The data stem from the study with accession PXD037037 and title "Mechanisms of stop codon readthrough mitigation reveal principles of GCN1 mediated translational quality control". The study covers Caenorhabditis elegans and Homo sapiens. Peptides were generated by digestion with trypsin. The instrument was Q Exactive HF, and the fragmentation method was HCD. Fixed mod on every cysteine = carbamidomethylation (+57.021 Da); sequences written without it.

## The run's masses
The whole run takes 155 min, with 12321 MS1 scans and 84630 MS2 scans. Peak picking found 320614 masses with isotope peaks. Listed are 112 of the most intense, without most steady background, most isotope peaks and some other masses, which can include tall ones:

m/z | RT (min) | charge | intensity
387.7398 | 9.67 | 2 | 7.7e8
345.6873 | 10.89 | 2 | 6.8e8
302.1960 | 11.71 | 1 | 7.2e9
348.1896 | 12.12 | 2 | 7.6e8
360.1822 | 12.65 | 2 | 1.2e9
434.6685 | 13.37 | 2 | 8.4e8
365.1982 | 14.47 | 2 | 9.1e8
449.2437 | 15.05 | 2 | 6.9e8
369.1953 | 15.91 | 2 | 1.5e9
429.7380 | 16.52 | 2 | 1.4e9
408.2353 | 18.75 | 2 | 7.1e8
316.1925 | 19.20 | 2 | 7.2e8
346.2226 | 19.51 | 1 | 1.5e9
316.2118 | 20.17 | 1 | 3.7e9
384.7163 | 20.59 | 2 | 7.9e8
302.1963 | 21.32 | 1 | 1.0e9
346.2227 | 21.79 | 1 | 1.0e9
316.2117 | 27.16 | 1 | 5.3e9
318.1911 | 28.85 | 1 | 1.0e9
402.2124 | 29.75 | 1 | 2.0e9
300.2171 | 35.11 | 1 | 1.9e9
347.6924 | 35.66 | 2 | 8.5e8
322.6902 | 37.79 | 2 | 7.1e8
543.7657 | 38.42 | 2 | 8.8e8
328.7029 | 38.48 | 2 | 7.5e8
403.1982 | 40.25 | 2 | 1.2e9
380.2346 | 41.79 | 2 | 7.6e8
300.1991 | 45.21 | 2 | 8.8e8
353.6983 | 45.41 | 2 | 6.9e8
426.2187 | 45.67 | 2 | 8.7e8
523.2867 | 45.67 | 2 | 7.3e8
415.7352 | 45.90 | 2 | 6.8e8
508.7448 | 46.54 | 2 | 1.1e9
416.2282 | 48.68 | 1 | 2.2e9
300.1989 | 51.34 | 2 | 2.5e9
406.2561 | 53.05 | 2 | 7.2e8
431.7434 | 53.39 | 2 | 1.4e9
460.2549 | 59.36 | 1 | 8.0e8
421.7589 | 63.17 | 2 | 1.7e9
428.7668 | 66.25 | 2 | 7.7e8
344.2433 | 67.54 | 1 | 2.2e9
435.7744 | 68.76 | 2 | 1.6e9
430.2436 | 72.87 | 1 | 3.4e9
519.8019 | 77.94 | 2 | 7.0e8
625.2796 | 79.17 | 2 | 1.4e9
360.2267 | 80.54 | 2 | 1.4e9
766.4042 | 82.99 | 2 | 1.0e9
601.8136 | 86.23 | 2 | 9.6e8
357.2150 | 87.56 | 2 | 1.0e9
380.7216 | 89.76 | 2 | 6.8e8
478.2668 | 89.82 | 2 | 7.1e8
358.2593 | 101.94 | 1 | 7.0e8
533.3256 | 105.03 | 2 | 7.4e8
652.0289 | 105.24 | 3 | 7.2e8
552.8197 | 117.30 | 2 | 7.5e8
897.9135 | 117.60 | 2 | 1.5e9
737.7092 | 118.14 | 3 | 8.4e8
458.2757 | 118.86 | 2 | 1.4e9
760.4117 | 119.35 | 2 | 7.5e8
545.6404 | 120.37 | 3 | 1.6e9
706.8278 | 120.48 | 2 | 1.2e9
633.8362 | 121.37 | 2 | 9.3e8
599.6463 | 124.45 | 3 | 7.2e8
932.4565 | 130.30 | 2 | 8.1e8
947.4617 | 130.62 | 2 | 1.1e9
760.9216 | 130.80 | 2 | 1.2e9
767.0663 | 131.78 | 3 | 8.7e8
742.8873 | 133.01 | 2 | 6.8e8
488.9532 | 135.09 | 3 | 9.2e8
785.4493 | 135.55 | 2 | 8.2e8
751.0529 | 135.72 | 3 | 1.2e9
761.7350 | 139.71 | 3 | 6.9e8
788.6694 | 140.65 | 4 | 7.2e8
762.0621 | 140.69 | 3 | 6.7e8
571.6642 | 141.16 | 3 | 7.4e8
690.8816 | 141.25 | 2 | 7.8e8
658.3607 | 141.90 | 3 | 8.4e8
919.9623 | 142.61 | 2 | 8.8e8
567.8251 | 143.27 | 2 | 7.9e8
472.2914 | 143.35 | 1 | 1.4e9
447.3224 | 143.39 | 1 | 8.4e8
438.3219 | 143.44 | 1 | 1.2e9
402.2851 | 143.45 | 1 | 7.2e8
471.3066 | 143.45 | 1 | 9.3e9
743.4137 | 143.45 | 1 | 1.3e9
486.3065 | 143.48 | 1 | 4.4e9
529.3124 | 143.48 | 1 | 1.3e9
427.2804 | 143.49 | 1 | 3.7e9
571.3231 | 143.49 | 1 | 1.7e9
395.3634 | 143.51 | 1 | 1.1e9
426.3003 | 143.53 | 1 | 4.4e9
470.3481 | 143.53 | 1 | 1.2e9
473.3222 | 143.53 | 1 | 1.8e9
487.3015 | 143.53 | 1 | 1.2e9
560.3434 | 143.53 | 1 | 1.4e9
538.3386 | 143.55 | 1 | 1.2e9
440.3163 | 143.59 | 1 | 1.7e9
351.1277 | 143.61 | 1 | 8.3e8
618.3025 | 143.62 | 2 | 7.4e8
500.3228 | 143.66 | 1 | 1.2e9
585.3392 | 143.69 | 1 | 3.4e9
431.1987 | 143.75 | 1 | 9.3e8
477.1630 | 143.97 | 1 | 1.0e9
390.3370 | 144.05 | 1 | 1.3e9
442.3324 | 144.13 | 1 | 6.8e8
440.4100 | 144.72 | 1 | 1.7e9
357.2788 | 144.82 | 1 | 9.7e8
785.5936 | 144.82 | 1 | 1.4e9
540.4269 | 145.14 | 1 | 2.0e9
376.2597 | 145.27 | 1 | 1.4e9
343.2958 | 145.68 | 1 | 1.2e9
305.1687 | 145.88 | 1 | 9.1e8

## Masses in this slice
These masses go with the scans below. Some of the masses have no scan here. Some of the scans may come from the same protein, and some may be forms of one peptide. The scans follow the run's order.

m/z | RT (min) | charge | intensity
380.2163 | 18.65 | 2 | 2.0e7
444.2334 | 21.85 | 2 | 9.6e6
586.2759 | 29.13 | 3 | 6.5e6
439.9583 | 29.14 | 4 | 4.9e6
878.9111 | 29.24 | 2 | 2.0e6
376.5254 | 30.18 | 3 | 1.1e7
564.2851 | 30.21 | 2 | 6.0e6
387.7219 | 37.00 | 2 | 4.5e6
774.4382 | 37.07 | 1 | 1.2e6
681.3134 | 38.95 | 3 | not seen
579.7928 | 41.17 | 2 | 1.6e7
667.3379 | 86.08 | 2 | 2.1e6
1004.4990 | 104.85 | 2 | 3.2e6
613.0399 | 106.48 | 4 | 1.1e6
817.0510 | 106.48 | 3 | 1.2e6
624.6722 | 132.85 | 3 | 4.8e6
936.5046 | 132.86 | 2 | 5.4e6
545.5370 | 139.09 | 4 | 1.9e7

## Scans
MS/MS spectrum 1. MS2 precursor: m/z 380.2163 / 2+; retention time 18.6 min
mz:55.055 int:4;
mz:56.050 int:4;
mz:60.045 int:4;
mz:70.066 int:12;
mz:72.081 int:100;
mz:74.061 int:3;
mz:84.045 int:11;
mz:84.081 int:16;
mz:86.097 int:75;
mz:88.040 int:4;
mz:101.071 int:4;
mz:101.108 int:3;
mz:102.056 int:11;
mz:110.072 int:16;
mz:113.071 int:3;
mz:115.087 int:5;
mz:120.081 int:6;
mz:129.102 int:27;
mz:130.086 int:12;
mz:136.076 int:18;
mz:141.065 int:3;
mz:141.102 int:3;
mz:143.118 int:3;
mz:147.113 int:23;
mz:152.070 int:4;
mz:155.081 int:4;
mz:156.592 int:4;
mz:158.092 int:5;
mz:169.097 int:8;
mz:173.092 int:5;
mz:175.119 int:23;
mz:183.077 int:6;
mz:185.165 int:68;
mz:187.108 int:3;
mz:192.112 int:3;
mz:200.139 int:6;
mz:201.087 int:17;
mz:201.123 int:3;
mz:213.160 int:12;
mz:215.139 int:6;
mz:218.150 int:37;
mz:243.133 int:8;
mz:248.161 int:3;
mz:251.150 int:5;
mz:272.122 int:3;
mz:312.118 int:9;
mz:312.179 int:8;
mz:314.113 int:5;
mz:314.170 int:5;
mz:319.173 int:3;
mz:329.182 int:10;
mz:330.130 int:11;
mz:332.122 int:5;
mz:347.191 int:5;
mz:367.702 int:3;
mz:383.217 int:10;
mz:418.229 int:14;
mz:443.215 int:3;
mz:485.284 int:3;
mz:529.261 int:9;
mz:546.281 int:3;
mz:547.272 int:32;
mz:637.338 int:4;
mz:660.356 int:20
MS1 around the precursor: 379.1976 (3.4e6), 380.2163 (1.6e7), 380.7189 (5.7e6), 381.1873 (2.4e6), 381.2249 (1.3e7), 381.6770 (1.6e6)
Assigned peaks:
- y1, 147.113
- y2, 218.150
- y3, 347.191
- y4, 418.229
- y5, 547.272
- y6, 660.356
- b2, 213.160
- y1-18, 129.102
- y1-17, 130.086
- y2-18, 200.139
- y2-17, 201.123
- y3-18, 329.182
- y5-18, 529.261
- a2, 185.165
- internal-EA-28, 173.092
- internal-EA-18, 183.077
- internal-EA, 201.087
- internal-LE-28, 215.139
- internal-LE, 243.133
- internal-AEA, 272.122
- internal-EAE-18, 312.118
- internal-LEA, 314.170
- internal-EAE, 330.130
- internal-LEAE, 443.215
- Imm-V, 72.081
- Imm-E-18, 84.045
- Imm-K-17, 84.081
- Imm-L/I, 86.097
- Imm-K, 101.108
- Imm-E, 102.056
Ranked matches:
1. VLEAEAK (very strong, 99%)

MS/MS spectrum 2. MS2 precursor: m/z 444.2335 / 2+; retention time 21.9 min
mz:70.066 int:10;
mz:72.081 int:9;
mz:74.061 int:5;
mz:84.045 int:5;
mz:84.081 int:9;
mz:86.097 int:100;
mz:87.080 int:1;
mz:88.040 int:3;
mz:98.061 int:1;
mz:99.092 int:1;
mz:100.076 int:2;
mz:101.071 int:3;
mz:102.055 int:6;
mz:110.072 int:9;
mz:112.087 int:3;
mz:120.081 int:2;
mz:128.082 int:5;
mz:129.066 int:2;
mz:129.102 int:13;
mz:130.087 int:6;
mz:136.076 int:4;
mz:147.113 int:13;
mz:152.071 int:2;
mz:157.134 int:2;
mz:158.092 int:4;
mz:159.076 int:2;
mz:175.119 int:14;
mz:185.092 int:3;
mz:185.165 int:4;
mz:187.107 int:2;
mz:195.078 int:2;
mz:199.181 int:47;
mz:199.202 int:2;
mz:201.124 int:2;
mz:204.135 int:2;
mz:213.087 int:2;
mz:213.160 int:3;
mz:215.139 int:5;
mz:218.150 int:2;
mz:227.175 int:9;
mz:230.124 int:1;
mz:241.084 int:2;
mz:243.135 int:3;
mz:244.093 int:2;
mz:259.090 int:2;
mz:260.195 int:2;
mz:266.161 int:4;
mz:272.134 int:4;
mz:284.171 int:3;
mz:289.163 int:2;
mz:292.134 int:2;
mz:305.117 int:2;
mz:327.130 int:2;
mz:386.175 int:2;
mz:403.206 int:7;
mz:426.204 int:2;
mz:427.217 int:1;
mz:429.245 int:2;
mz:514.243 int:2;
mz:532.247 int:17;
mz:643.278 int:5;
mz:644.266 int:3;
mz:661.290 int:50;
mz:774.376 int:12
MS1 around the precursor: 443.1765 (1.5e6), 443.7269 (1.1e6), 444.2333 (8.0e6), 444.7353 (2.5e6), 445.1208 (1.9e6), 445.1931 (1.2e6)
Assigned peaks:
- y1, 175.119
- y2, 289.163
- y3, 403.206
- y4, 532.247
- y5, 661.290
- y6, 774.376
- b2, 227.175
- y1-17, 158.092
- y2-17, 272.134
- y3-17, 386.175
- y4-18, 514.243
- y5-18, 643.278
- y5-17, 644.266
- a2, 199.181
- internal-LE-28, 215.139
- internal-EE-18, 241.084
- internal-LE, 243.135
- internal-EN, 244.093
- internal-EE, 259.090
- Imm-E-18, 84.045
- Imm-L/I, 86.097
- Imm-E, 102.055
- Imm-R-17, 112.087
Ranked matches:
1. LLEENNR (very strong, 98%)

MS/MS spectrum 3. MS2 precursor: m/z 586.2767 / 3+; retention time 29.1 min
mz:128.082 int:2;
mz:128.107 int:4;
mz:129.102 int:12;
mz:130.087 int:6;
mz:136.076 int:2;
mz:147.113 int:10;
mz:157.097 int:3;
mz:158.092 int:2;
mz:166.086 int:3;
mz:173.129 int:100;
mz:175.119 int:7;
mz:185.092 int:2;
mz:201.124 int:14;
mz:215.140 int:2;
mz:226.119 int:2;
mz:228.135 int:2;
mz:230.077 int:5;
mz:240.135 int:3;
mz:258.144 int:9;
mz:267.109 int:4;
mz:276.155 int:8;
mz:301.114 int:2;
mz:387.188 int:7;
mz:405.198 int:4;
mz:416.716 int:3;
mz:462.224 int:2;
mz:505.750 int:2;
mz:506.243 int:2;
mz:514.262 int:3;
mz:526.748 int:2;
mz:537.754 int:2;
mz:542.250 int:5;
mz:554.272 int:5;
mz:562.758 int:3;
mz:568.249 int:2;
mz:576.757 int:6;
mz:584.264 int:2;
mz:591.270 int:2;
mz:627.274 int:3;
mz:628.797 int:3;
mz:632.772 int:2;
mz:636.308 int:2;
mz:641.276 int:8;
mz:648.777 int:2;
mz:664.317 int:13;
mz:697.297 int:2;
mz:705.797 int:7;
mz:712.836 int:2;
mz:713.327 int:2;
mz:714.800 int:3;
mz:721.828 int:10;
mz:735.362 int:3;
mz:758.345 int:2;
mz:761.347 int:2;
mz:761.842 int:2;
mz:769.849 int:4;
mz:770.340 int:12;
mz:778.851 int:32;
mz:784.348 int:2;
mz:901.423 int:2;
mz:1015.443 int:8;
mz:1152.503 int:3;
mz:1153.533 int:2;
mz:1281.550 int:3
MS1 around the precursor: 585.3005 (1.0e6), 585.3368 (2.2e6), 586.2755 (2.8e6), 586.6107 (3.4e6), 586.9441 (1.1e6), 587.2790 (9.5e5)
Assigned peaks:
- y1, 147.113
- y2, 276.155
- y3, 405.198
- y8^2, 514.262
- y10^2, 628.797
- y11^2, 664.317
- y12^2, 721.828
- y13^2, 778.851
- b2, 201.124
- y1-18, 129.102
- y1-17, 130.087
- y2-18, 258.144
- y3-18, 387.188
- y8-17^2, 505.750
- y13-18^2, 769.849
- y13-17^2, 770.340
- a2, 173.129
- internal-LN, 228.135
- internal-ND, 230.077
- internal-EH, 267.109
- internal-NDA, 301.114
Ranked matches:
1. SLNDANDRLSEHEEK (very strong, 99%)

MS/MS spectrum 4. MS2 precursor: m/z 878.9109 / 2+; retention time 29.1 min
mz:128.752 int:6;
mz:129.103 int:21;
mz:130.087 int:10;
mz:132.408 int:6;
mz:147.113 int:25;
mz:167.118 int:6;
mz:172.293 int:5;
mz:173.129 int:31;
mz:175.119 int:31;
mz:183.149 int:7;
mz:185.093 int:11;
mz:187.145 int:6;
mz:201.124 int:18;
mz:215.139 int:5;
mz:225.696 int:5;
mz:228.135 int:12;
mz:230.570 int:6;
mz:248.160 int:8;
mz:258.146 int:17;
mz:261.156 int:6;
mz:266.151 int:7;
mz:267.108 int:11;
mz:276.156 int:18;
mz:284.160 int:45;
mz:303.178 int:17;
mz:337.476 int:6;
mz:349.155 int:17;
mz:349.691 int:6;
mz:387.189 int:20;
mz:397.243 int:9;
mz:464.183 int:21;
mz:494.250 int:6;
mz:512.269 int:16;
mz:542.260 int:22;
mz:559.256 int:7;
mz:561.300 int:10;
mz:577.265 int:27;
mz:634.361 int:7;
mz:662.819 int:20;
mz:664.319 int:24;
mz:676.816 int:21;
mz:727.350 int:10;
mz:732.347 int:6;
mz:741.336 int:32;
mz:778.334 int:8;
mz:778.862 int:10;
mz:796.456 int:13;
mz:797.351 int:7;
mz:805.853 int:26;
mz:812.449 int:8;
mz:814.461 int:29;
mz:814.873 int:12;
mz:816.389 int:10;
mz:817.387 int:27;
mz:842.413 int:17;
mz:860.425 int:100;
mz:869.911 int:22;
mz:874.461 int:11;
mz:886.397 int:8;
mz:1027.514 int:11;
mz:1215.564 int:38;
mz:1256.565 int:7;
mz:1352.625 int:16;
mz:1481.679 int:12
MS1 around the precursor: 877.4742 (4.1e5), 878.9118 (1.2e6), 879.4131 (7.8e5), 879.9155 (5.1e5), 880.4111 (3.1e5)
The same neutral mass as scan 3, in a different charge state and at about the same time. Recurring here: scan 3's b2, y1, y2, y11^2 and y13^2.
Assigned peaks:
- y1, 147.113
- y2, 276.156
- y4, 542.260
- y8, 1027.514
- y11^2, 664.319
- y13^2, 778.862
- b2, 201.124
- b8, 886.397
- b11, 1215.564
- b12, 1352.625
- b12^2, 676.816
- b13, 1481.679
- b13^2, 741.336
- b14^2, 805.853
- y1-18, 129.103
- y1-17, 130.087
- y2-18, 258.146
- y3-18, 387.189
- b14-17^2, 797.351
- a2, 173.129
- precursor-18^2, 869.911
Ranked matches:
1. SLNDANDRLSEHEEK (very strong, 99%)

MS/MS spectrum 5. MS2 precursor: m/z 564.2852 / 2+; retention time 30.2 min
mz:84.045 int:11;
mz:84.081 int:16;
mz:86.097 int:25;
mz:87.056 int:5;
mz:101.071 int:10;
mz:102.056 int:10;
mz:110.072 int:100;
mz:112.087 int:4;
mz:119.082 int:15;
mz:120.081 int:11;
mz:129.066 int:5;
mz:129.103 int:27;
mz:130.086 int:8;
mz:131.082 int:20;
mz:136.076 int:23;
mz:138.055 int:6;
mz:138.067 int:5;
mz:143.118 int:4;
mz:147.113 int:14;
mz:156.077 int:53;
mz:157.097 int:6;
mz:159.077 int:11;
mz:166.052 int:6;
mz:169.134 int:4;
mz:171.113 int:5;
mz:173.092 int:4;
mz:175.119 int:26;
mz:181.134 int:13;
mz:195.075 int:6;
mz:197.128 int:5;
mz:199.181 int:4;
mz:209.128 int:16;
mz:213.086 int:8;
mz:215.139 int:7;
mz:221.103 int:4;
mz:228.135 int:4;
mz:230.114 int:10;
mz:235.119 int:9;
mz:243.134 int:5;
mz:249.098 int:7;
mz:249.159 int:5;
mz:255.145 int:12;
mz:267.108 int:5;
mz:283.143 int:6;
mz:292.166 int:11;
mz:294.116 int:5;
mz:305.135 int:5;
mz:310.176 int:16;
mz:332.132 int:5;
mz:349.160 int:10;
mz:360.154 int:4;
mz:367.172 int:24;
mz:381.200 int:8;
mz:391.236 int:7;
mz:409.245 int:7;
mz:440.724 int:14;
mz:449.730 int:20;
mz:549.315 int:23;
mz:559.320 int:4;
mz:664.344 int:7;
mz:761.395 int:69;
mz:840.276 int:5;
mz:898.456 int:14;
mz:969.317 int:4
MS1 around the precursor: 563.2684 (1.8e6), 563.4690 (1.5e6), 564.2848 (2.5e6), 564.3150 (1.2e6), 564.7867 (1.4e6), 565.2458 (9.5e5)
Assigned peaks:
- y1, 175.119
- y4, 549.315
- y5, 664.344
- y6, 761.395
- y6^2, 381.200
- y7, 898.456
- y7^2, 449.730
- b2, 230.114
- b3, 367.172
- y7-18^2, 440.724
- b2-17, 213.086
- b3-18, 349.160
- internal-VQ, 228.135
- internal-HP, 235.119
- internal-PDF, 360.154
- Imm-Q-17, 84.045
- Imm-Q, 101.071
- Imm-H, 110.072
- Imm-R-17, 112.087
- Imm-F, 120.081
Ranked matches:
1. TQHPDFVQR (very strong, 99%)

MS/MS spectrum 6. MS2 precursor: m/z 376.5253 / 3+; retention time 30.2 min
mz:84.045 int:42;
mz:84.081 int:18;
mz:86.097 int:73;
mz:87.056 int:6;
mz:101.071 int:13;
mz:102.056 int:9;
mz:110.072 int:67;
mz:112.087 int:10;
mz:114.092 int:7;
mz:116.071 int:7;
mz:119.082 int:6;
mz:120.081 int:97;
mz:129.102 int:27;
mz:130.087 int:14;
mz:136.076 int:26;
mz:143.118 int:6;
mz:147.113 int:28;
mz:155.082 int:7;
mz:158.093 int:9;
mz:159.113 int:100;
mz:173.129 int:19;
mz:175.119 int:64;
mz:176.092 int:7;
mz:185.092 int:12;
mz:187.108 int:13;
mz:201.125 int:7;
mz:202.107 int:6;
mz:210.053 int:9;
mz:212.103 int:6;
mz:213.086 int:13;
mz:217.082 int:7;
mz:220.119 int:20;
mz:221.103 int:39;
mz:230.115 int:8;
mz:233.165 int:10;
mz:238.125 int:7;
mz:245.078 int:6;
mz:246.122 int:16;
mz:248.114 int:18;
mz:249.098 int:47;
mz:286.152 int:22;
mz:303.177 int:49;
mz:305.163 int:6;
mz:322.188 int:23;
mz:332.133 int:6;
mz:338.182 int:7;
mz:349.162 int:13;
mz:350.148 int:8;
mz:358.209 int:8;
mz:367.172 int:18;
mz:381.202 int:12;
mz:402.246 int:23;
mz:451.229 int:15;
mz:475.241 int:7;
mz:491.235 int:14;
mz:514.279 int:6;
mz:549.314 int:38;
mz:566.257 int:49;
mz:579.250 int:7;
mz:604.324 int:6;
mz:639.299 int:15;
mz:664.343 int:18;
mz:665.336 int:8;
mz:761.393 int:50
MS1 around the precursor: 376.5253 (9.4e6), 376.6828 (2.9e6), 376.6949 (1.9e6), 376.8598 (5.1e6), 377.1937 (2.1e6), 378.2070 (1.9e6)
Same neutral mass as scan 5, at another charge and at about the same time. Shared peaks include that scan's b2, b3, y1, y4, y5, y6 and y6^2.
Assigned peaks:
- y1, 175.119
- y2, 303.177
- y3, 402.246
- y4, 549.314
- y5, 664.343
- y6, 761.393
- y6^2, 381.202
- b2, 230.115
- b3, 367.172
- b5, 579.250
- y1-17, 158.093
- y2-17, 286.152
- b2-18, 212.103
- b2-17, 213.086
- b3-18, 349.162
- b3-17, 350.148
- Imm-Q-17, 84.045
- Imm-Q, 101.071
- Imm-H, 110.072
- Imm-R-17, 112.087
- Imm-F, 120.081
Ranked matches:
1. TQHPDFVQR (very strong, 99%)

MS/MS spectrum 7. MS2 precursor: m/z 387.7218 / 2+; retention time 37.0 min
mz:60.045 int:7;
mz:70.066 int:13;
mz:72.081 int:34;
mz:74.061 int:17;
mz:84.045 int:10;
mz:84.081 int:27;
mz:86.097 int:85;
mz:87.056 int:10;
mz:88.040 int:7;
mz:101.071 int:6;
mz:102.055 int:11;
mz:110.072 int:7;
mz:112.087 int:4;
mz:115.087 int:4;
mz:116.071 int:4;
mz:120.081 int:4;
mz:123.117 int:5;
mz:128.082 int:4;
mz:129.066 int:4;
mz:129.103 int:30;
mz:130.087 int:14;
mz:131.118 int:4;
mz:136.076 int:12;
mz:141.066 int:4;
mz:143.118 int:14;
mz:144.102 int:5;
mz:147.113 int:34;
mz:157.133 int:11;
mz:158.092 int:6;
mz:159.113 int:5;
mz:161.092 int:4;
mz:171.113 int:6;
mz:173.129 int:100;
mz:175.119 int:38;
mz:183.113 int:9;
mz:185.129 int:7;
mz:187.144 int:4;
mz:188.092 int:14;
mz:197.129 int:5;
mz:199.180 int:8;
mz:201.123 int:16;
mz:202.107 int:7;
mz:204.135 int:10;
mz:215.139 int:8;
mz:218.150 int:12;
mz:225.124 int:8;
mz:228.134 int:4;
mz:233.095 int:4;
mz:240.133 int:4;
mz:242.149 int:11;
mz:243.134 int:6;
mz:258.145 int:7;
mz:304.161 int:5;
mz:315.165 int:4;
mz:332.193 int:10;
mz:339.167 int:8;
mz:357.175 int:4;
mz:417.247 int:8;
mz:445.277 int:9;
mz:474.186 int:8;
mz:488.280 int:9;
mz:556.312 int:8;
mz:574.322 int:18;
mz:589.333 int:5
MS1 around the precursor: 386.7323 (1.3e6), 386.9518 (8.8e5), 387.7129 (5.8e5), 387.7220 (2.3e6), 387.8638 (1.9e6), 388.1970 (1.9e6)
Assigned peaks:
- y1, 147.113
- y2, 218.150
- y3, 332.193
- y4, 445.277
- y5, 574.322
- b2, 201.123
- y1-18, 129.103
- y1-17, 130.087
- y3-17, 315.165
- y5-18, 556.312
- b2-18, 183.113
- a1, 60.045
- a2, 173.129
- internal-LE-28, 215.139
- internal-LE-18, 225.124
- internal-LN, 228.134
- internal-LE, 243.134
- internal-ELN-18, 339.167
- internal-ELN, 357.175
- Imm-E-18, 84.045
- Imm-K-17, 84.081
- Imm-L/I, 86.097
- Imm-N, 87.056
- Imm-E, 102.055
Ranked matches:
1. SLELNAK (strong, 90%)
2. TVELQGK (very weak, 5%)
More than one sequence is compatible with the scan.
Further peaks fit a co-eluting peptide: KDDDVTALER (3+), giving y1 175.119, y2 304.161, y3 417.247, b4 474.186, y4 488.280, y5 589.333

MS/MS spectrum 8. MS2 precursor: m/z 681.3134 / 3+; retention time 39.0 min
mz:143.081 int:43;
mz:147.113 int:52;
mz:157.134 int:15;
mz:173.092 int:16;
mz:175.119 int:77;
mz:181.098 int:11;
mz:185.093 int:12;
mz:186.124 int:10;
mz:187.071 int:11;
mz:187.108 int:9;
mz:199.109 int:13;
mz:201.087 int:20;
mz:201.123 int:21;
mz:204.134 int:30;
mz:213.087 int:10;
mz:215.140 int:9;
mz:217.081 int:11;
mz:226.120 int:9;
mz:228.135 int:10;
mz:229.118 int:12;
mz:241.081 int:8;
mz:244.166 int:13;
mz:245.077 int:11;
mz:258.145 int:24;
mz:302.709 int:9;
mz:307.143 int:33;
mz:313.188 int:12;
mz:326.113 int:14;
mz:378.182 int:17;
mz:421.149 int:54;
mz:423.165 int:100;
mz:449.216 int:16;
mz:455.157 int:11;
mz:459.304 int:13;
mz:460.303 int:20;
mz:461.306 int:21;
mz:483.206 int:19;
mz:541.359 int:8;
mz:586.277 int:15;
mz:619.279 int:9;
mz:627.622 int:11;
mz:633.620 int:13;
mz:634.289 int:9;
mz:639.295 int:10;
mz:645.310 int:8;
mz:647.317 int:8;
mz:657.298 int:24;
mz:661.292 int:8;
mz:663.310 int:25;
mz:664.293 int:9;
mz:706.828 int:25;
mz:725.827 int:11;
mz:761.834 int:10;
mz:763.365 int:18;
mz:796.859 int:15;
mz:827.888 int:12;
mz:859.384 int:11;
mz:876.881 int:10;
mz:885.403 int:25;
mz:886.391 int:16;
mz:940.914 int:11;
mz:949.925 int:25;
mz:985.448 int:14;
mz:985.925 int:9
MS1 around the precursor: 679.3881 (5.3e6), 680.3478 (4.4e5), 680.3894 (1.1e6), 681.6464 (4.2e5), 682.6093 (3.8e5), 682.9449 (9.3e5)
Assigned peaks:
- y1, 147.113
- y2, 307.143
- y3, 378.182
- y4, 449.216
- y5, 586.277
- y11^2, 706.828
- y12^2, 763.365
- y13^2, 827.888
- y14^2, 885.403
- y15^2, 949.925
- y15^3, 633.620
- y16^2, 985.448
- y16^3, 657.298
- b2, 143.081
- b13^2, 796.859
- y15-18^2, 940.914
- b15-17^2, 859.384
Ranked matches:
1. AAEDELHERQEFHAACK with an M+1 precursor (very strong, 99%)

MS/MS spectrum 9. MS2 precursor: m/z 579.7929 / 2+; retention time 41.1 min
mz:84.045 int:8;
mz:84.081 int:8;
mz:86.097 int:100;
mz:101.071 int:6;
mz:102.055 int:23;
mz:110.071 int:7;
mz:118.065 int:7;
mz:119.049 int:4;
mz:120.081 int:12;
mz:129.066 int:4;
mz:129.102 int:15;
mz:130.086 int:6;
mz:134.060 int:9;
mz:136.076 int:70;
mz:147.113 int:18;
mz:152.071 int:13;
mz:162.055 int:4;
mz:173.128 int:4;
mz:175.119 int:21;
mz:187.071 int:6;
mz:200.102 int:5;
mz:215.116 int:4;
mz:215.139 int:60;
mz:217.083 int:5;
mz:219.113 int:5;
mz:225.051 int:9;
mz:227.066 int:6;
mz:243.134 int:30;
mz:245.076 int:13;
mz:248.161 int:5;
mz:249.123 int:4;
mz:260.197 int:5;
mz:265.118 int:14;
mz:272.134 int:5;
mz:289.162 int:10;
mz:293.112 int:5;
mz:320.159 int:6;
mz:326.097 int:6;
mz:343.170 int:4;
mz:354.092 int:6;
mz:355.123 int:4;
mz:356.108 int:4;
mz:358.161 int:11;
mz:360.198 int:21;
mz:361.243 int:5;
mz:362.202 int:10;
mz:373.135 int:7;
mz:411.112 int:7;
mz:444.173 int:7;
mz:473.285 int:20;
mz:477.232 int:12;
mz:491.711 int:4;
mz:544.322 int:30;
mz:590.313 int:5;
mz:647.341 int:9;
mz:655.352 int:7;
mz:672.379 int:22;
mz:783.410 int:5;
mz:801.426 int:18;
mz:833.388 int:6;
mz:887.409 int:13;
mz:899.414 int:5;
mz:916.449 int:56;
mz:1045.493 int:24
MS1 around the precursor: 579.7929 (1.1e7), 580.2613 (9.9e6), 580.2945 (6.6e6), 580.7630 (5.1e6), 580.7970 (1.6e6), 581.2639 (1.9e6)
Assigned peaks:
- y1, 175.119
- y2, 289.162
- y3, 360.198
- y4, 473.285
- y5, 544.322
- y6, 672.379
- y7, 801.426
- y8, 916.449
- y9, 1045.493
- b2, 243.134
- b3, 358.161
- y2-17, 272.134
- y3-17, 343.170
- y6-17, 655.352
- y7-18, 783.410
- y8-17, 899.414
- a2, 215.139
- internal-QA, 200.102
- internal-ED-28, 217.083
- internal-ED-18, 227.066
- internal-ED, 245.076
- internal-DEQ-18, 355.123
- internal-DEQ, 373.135
- internal-DEQA, 444.173
- Imm-E-18, 84.045
- Imm-L/I, 86.097
- Imm-Q, 101.071
- Imm-E, 102.055
Ranked matches:
1. IEDEQALANR (very strong, 99%)

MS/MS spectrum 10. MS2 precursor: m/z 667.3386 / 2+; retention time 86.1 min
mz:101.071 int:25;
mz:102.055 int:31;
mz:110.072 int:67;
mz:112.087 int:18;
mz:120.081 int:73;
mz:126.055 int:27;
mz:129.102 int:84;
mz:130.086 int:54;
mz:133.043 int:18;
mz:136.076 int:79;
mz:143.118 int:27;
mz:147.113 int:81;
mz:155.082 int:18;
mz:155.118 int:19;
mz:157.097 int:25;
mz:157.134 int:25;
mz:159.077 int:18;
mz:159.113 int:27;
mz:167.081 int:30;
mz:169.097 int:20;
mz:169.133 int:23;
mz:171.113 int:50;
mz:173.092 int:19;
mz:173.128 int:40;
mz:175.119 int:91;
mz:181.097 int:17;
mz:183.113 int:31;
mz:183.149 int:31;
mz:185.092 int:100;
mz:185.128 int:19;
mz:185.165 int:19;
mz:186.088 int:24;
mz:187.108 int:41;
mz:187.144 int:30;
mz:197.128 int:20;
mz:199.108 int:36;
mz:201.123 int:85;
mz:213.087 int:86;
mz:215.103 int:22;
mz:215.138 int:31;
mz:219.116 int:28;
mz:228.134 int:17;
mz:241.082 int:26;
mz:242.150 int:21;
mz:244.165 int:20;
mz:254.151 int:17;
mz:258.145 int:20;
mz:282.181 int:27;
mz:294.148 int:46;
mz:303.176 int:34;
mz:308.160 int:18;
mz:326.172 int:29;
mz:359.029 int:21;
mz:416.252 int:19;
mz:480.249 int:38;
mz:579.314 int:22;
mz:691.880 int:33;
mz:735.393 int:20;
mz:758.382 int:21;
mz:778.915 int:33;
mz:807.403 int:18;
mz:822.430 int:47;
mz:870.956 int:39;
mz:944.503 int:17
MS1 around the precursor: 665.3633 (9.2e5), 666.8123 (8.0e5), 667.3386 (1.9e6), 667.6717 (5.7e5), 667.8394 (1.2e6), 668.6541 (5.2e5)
Assigned peaks:
- y1, 147.113
- y2, 294.148
- y4, 480.249
- y5, 579.314
- b2, 213.087
- b3, 326.172
- y1-18, 129.102
- y1-17, 130.086
- y4-64, 416.252
- y9-64, 944.503
- b3-18, 308.160
- a2, 185.092
Ranked matches:
1. DPLNDTVVSVM(ox)K (very strong, 99%)

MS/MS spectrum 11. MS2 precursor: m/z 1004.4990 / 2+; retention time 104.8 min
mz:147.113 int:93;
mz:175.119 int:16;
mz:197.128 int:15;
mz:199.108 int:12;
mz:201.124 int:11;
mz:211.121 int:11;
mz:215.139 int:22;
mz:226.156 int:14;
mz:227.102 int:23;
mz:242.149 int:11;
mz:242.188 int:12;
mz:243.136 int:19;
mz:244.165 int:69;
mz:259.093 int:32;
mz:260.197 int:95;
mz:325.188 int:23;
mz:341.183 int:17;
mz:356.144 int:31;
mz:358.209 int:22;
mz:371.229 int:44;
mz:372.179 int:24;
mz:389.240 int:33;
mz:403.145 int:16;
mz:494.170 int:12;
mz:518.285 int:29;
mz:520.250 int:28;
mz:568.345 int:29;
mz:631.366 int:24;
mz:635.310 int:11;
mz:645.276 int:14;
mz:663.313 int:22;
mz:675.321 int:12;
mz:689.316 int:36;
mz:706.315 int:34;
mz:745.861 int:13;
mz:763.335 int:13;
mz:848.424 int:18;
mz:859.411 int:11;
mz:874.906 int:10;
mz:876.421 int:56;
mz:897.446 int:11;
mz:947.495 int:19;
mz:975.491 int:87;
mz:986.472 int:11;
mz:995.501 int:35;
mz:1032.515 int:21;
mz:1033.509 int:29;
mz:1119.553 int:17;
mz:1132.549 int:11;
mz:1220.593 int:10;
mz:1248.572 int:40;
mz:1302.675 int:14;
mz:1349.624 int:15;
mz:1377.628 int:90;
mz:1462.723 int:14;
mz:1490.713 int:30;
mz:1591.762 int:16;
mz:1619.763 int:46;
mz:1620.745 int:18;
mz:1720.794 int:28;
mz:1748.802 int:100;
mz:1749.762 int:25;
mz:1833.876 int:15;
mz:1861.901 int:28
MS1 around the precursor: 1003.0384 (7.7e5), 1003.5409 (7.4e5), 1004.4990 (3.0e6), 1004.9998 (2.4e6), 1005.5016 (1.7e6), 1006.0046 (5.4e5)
Assigned peaks:
- y1, 147.113
- y2, 260.197
- y3, 389.240
- y4, 518.285
- y5, 631.366
- y9, 1033.509
- y12, 1302.675
- b4, 520.250
- b6, 706.315
- b7, 763.335
- b8, 876.421
- b9, 975.491
- b10, 1032.515
- b11, 1119.553
- b12, 1248.572
- b13, 1377.628
- b13^2, 689.316
- b14, 1490.713
- b14^2, 745.861
- b15, 1619.763
- b16, 1748.802
- b16^2, 874.906
- b17, 1861.901
- y2-18, 242.188
- y3-18, 371.229
- b2-17, 211.121
- a8, 848.424
- a9, 947.495
- a12, 1220.593
- a14, 1462.723
- a15, 1591.762
- a16, 1720.794
- a17, 1833.876
- precursor-18^2, 995.501
- internal-EL-28, 215.139
- internal-EL, 243.136
- internal-EE, 259.093
- internal-EEL, 372.179
- internal-GSEE, 403.145
Ranked matches:
1. ARYEGEGLVGSEELEELK (very strong, 99%)

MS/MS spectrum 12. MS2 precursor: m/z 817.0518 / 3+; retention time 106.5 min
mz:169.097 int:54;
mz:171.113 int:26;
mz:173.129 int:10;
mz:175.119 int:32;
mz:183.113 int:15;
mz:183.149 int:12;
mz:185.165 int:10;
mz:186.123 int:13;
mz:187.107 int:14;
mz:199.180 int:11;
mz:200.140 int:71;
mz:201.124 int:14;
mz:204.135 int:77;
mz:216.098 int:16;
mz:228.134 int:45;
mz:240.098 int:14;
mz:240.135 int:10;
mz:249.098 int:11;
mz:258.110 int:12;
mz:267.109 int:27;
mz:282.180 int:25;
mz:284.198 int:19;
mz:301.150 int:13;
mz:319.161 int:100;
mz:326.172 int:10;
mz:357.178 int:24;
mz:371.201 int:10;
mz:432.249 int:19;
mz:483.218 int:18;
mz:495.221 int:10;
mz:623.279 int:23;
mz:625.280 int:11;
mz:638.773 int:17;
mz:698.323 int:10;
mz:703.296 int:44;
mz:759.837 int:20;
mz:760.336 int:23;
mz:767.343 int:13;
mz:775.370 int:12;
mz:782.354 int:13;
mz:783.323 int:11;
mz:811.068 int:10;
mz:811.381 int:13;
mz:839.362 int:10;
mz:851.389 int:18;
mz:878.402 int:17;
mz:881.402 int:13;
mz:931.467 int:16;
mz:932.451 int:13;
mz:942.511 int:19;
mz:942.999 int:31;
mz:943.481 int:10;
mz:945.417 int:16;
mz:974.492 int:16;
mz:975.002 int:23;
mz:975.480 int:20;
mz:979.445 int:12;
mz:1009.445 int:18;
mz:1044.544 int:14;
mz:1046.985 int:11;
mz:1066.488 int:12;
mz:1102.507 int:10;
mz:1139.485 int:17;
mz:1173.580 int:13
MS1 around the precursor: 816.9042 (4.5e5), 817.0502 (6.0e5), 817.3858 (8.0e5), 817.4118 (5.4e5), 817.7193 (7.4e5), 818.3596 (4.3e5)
Assigned peaks:
- y2, 204.135
- y3, 319.161
- y4, 432.249
- y8, 931.467
- y9, 1044.544
- y10, 1173.580
- y17^2, 1046.985
- y17^3, 698.323
- b2, 228.134
- b3, 357.178
- b5, 623.279
- b7, 851.389
- b8, 979.445
- b9, 1139.485
- b10^2, 638.773
- b11^2, 703.296
- b12^2, 759.837
- b15^2, 945.417
- b16^2, 1009.445
- y2-18, 186.123
- y2-17, 187.107
- y3-18, 301.150
- y18-18^2, 1102.507
- a2, 200.140
- precursor-17^3, 811.381
- internal-EQ-18, 240.098
- internal-EH-18, 249.098
- internal-EQ, 258.110
- internal-EH, 267.109
- internal-HELD, 495.221
- b12^2 iso1, 760.336
Ranked matches:
1. NLEHELDQCHELLEEQIN(deam)GK (very strong, 98%)

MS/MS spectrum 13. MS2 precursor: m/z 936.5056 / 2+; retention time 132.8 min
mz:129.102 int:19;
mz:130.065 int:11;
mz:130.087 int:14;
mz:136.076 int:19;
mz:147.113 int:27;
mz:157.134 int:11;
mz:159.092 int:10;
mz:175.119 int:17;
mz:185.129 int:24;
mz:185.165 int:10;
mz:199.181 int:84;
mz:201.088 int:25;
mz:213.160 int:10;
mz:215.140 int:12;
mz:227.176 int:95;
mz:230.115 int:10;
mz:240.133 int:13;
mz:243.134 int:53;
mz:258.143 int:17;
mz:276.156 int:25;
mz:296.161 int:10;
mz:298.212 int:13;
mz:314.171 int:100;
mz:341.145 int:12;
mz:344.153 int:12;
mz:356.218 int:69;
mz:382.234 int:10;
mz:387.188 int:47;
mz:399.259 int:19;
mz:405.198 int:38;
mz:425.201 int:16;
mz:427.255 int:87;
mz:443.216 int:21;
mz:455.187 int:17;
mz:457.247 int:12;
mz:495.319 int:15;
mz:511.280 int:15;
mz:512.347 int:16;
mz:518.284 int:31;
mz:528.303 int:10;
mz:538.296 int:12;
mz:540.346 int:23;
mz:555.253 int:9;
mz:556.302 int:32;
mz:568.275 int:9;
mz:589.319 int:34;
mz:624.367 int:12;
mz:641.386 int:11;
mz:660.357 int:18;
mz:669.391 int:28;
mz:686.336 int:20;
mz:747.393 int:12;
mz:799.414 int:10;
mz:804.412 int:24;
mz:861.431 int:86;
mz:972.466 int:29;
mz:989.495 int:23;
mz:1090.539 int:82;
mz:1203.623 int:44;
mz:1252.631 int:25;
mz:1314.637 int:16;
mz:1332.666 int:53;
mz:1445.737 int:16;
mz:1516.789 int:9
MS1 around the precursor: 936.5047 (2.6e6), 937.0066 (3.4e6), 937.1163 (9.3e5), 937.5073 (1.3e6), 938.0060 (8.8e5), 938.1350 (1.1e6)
Assigned peaks:
- y1, 147.113
- y2, 276.156
- y3, 405.198
- y4, 518.284
- y5, 589.319
- y6, 660.357
- y7, 747.393
- y8, 804.412
- y9, 861.431
- y10, 989.495
- y11, 1090.539
- y12, 1203.623
- y13, 1332.666
- y14, 1445.737
- y15, 1516.789
- b2, 227.176
- b3, 356.218
- b4, 427.255
- y1-18, 129.102
- y1-17, 130.087
- y2-18, 258.143
- y3-18, 387.188
- y10-17, 972.466
- a2, 199.181
- a4, 399.259
- internal-AL-28, 157.134
- internal-AL, 185.129
- internal-EA, 201.088
- internal-LT, 215.140
- internal-TQ, 230.115
- internal-LE, 243.134
- internal-LEA-18, 296.161
- internal-LEA, 314.171
- internal-EALE, 443.216
Ranked matches:
1. LLEALELTQGGSAAIEEK (very strong, 99%)

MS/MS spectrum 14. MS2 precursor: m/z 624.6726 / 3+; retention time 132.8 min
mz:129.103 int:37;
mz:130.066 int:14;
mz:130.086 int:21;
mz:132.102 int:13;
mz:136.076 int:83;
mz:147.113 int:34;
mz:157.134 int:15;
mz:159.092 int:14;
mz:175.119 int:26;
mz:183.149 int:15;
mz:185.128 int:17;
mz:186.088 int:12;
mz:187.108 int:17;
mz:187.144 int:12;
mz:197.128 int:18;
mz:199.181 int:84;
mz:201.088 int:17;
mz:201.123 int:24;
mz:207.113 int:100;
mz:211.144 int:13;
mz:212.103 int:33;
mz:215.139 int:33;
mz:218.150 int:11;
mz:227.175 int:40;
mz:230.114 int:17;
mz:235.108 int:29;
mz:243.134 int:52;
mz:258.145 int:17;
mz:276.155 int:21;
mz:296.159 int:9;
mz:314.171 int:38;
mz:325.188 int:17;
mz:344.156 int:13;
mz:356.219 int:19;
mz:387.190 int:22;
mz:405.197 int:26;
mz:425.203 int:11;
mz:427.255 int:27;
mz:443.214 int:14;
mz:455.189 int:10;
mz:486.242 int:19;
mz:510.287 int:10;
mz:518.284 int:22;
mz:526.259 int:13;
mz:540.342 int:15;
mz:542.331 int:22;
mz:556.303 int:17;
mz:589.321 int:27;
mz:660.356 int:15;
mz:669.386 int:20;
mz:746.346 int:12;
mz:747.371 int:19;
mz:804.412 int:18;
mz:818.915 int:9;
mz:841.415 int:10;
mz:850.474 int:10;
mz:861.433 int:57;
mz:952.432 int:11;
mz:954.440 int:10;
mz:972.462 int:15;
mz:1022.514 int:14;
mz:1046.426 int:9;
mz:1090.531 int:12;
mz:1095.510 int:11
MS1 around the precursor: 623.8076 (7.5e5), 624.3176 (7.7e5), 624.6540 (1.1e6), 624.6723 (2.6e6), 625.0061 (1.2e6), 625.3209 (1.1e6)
Same neutral mass as scan 13, in a different charge state and at about the same time. Shared peaks include that scan's y2, y3, y4, y5, y6, y8, y9 and y11.
Assigned peaks:
- y1, 147.113
- y2, 276.155
- y3, 405.197
- y4, 518.284
- y5, 589.321
- y6, 660.356
- y8, 804.412
- y9, 861.433
- y11, 1090.531
- b2, 227.175
- b3, 356.219
- b4, 427.255
- b5, 540.342
- b6, 669.386
- y1-18, 129.103
- y1-17, 130.086
- y2-18, 258.145
- y2-17^2, 130.066
- y3-18, 387.190
- y10-17, 972.462
- y10-18^2, 486.242
- a2, 199.181
- internal-SAA-18, 212.103
- internal-SAA, 230.114
- internal-LEA-18, 296.159
- internal-LEA, 314.171
- internal-TQGG, 344.156
- internal-EALE, 443.214
Ranked matches:
1. LLEALELTQGGSAAIEEK (very strong, 99%)

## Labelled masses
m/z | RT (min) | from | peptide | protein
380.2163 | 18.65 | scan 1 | VLEAEAK | myo-1 (or a close relative)
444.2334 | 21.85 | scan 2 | LLEENNR | myo-1 (or a close relative)
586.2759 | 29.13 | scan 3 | SLNDANDRLSEHEEK | myo-1
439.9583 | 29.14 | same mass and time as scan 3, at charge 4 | SLNDANDRLSEHEEK | myo-1
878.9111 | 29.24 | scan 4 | SLNDANDRLSEHEEK | myo-1
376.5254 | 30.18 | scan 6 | TQHPDFVQR | myo-1
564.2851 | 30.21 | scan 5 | TQHPDFVQR | myo-1
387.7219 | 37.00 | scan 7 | SLELNAK | myo-1
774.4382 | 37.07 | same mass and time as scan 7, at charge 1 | SLELNAK | myo-1
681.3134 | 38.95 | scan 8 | AAEDELHERQEFHAACK with an M+1 precursor | myo-1
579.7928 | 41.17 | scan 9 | IEDEQALANR | myo-1
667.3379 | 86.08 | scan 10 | DPLNDTVVSVM(ox)K | myo-1
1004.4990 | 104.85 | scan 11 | ARYEGEGLVGSEELEELK | myo-1
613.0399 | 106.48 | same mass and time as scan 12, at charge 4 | NLEHELDQCHELLEEQIN(deam)GK | myo-1
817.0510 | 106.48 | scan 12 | NLEHELDQCHELLEEQIN(deam)GK | myo-1
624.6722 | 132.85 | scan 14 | LLEALELTQGGSAAIEEK | myo-1
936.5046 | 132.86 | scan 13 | LLEALELTQGGSAAIEEK | myo-1
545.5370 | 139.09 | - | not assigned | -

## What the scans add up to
- Scans 1, 2, 3, 4, 5, 6, 7, 8, 9, 10, 11, 12, 13 and 14: 11 peptides of Myosin-1 (myo-1, P02567). These scans cover residues 599-610, 718-726, 865-871, 894-911, 925-939, 1005-1011, 1101-1110, 1325-1361, 1380-1397 and 1792-1798 of its 1938 residues. 2 of the peptides could also come from a close relative.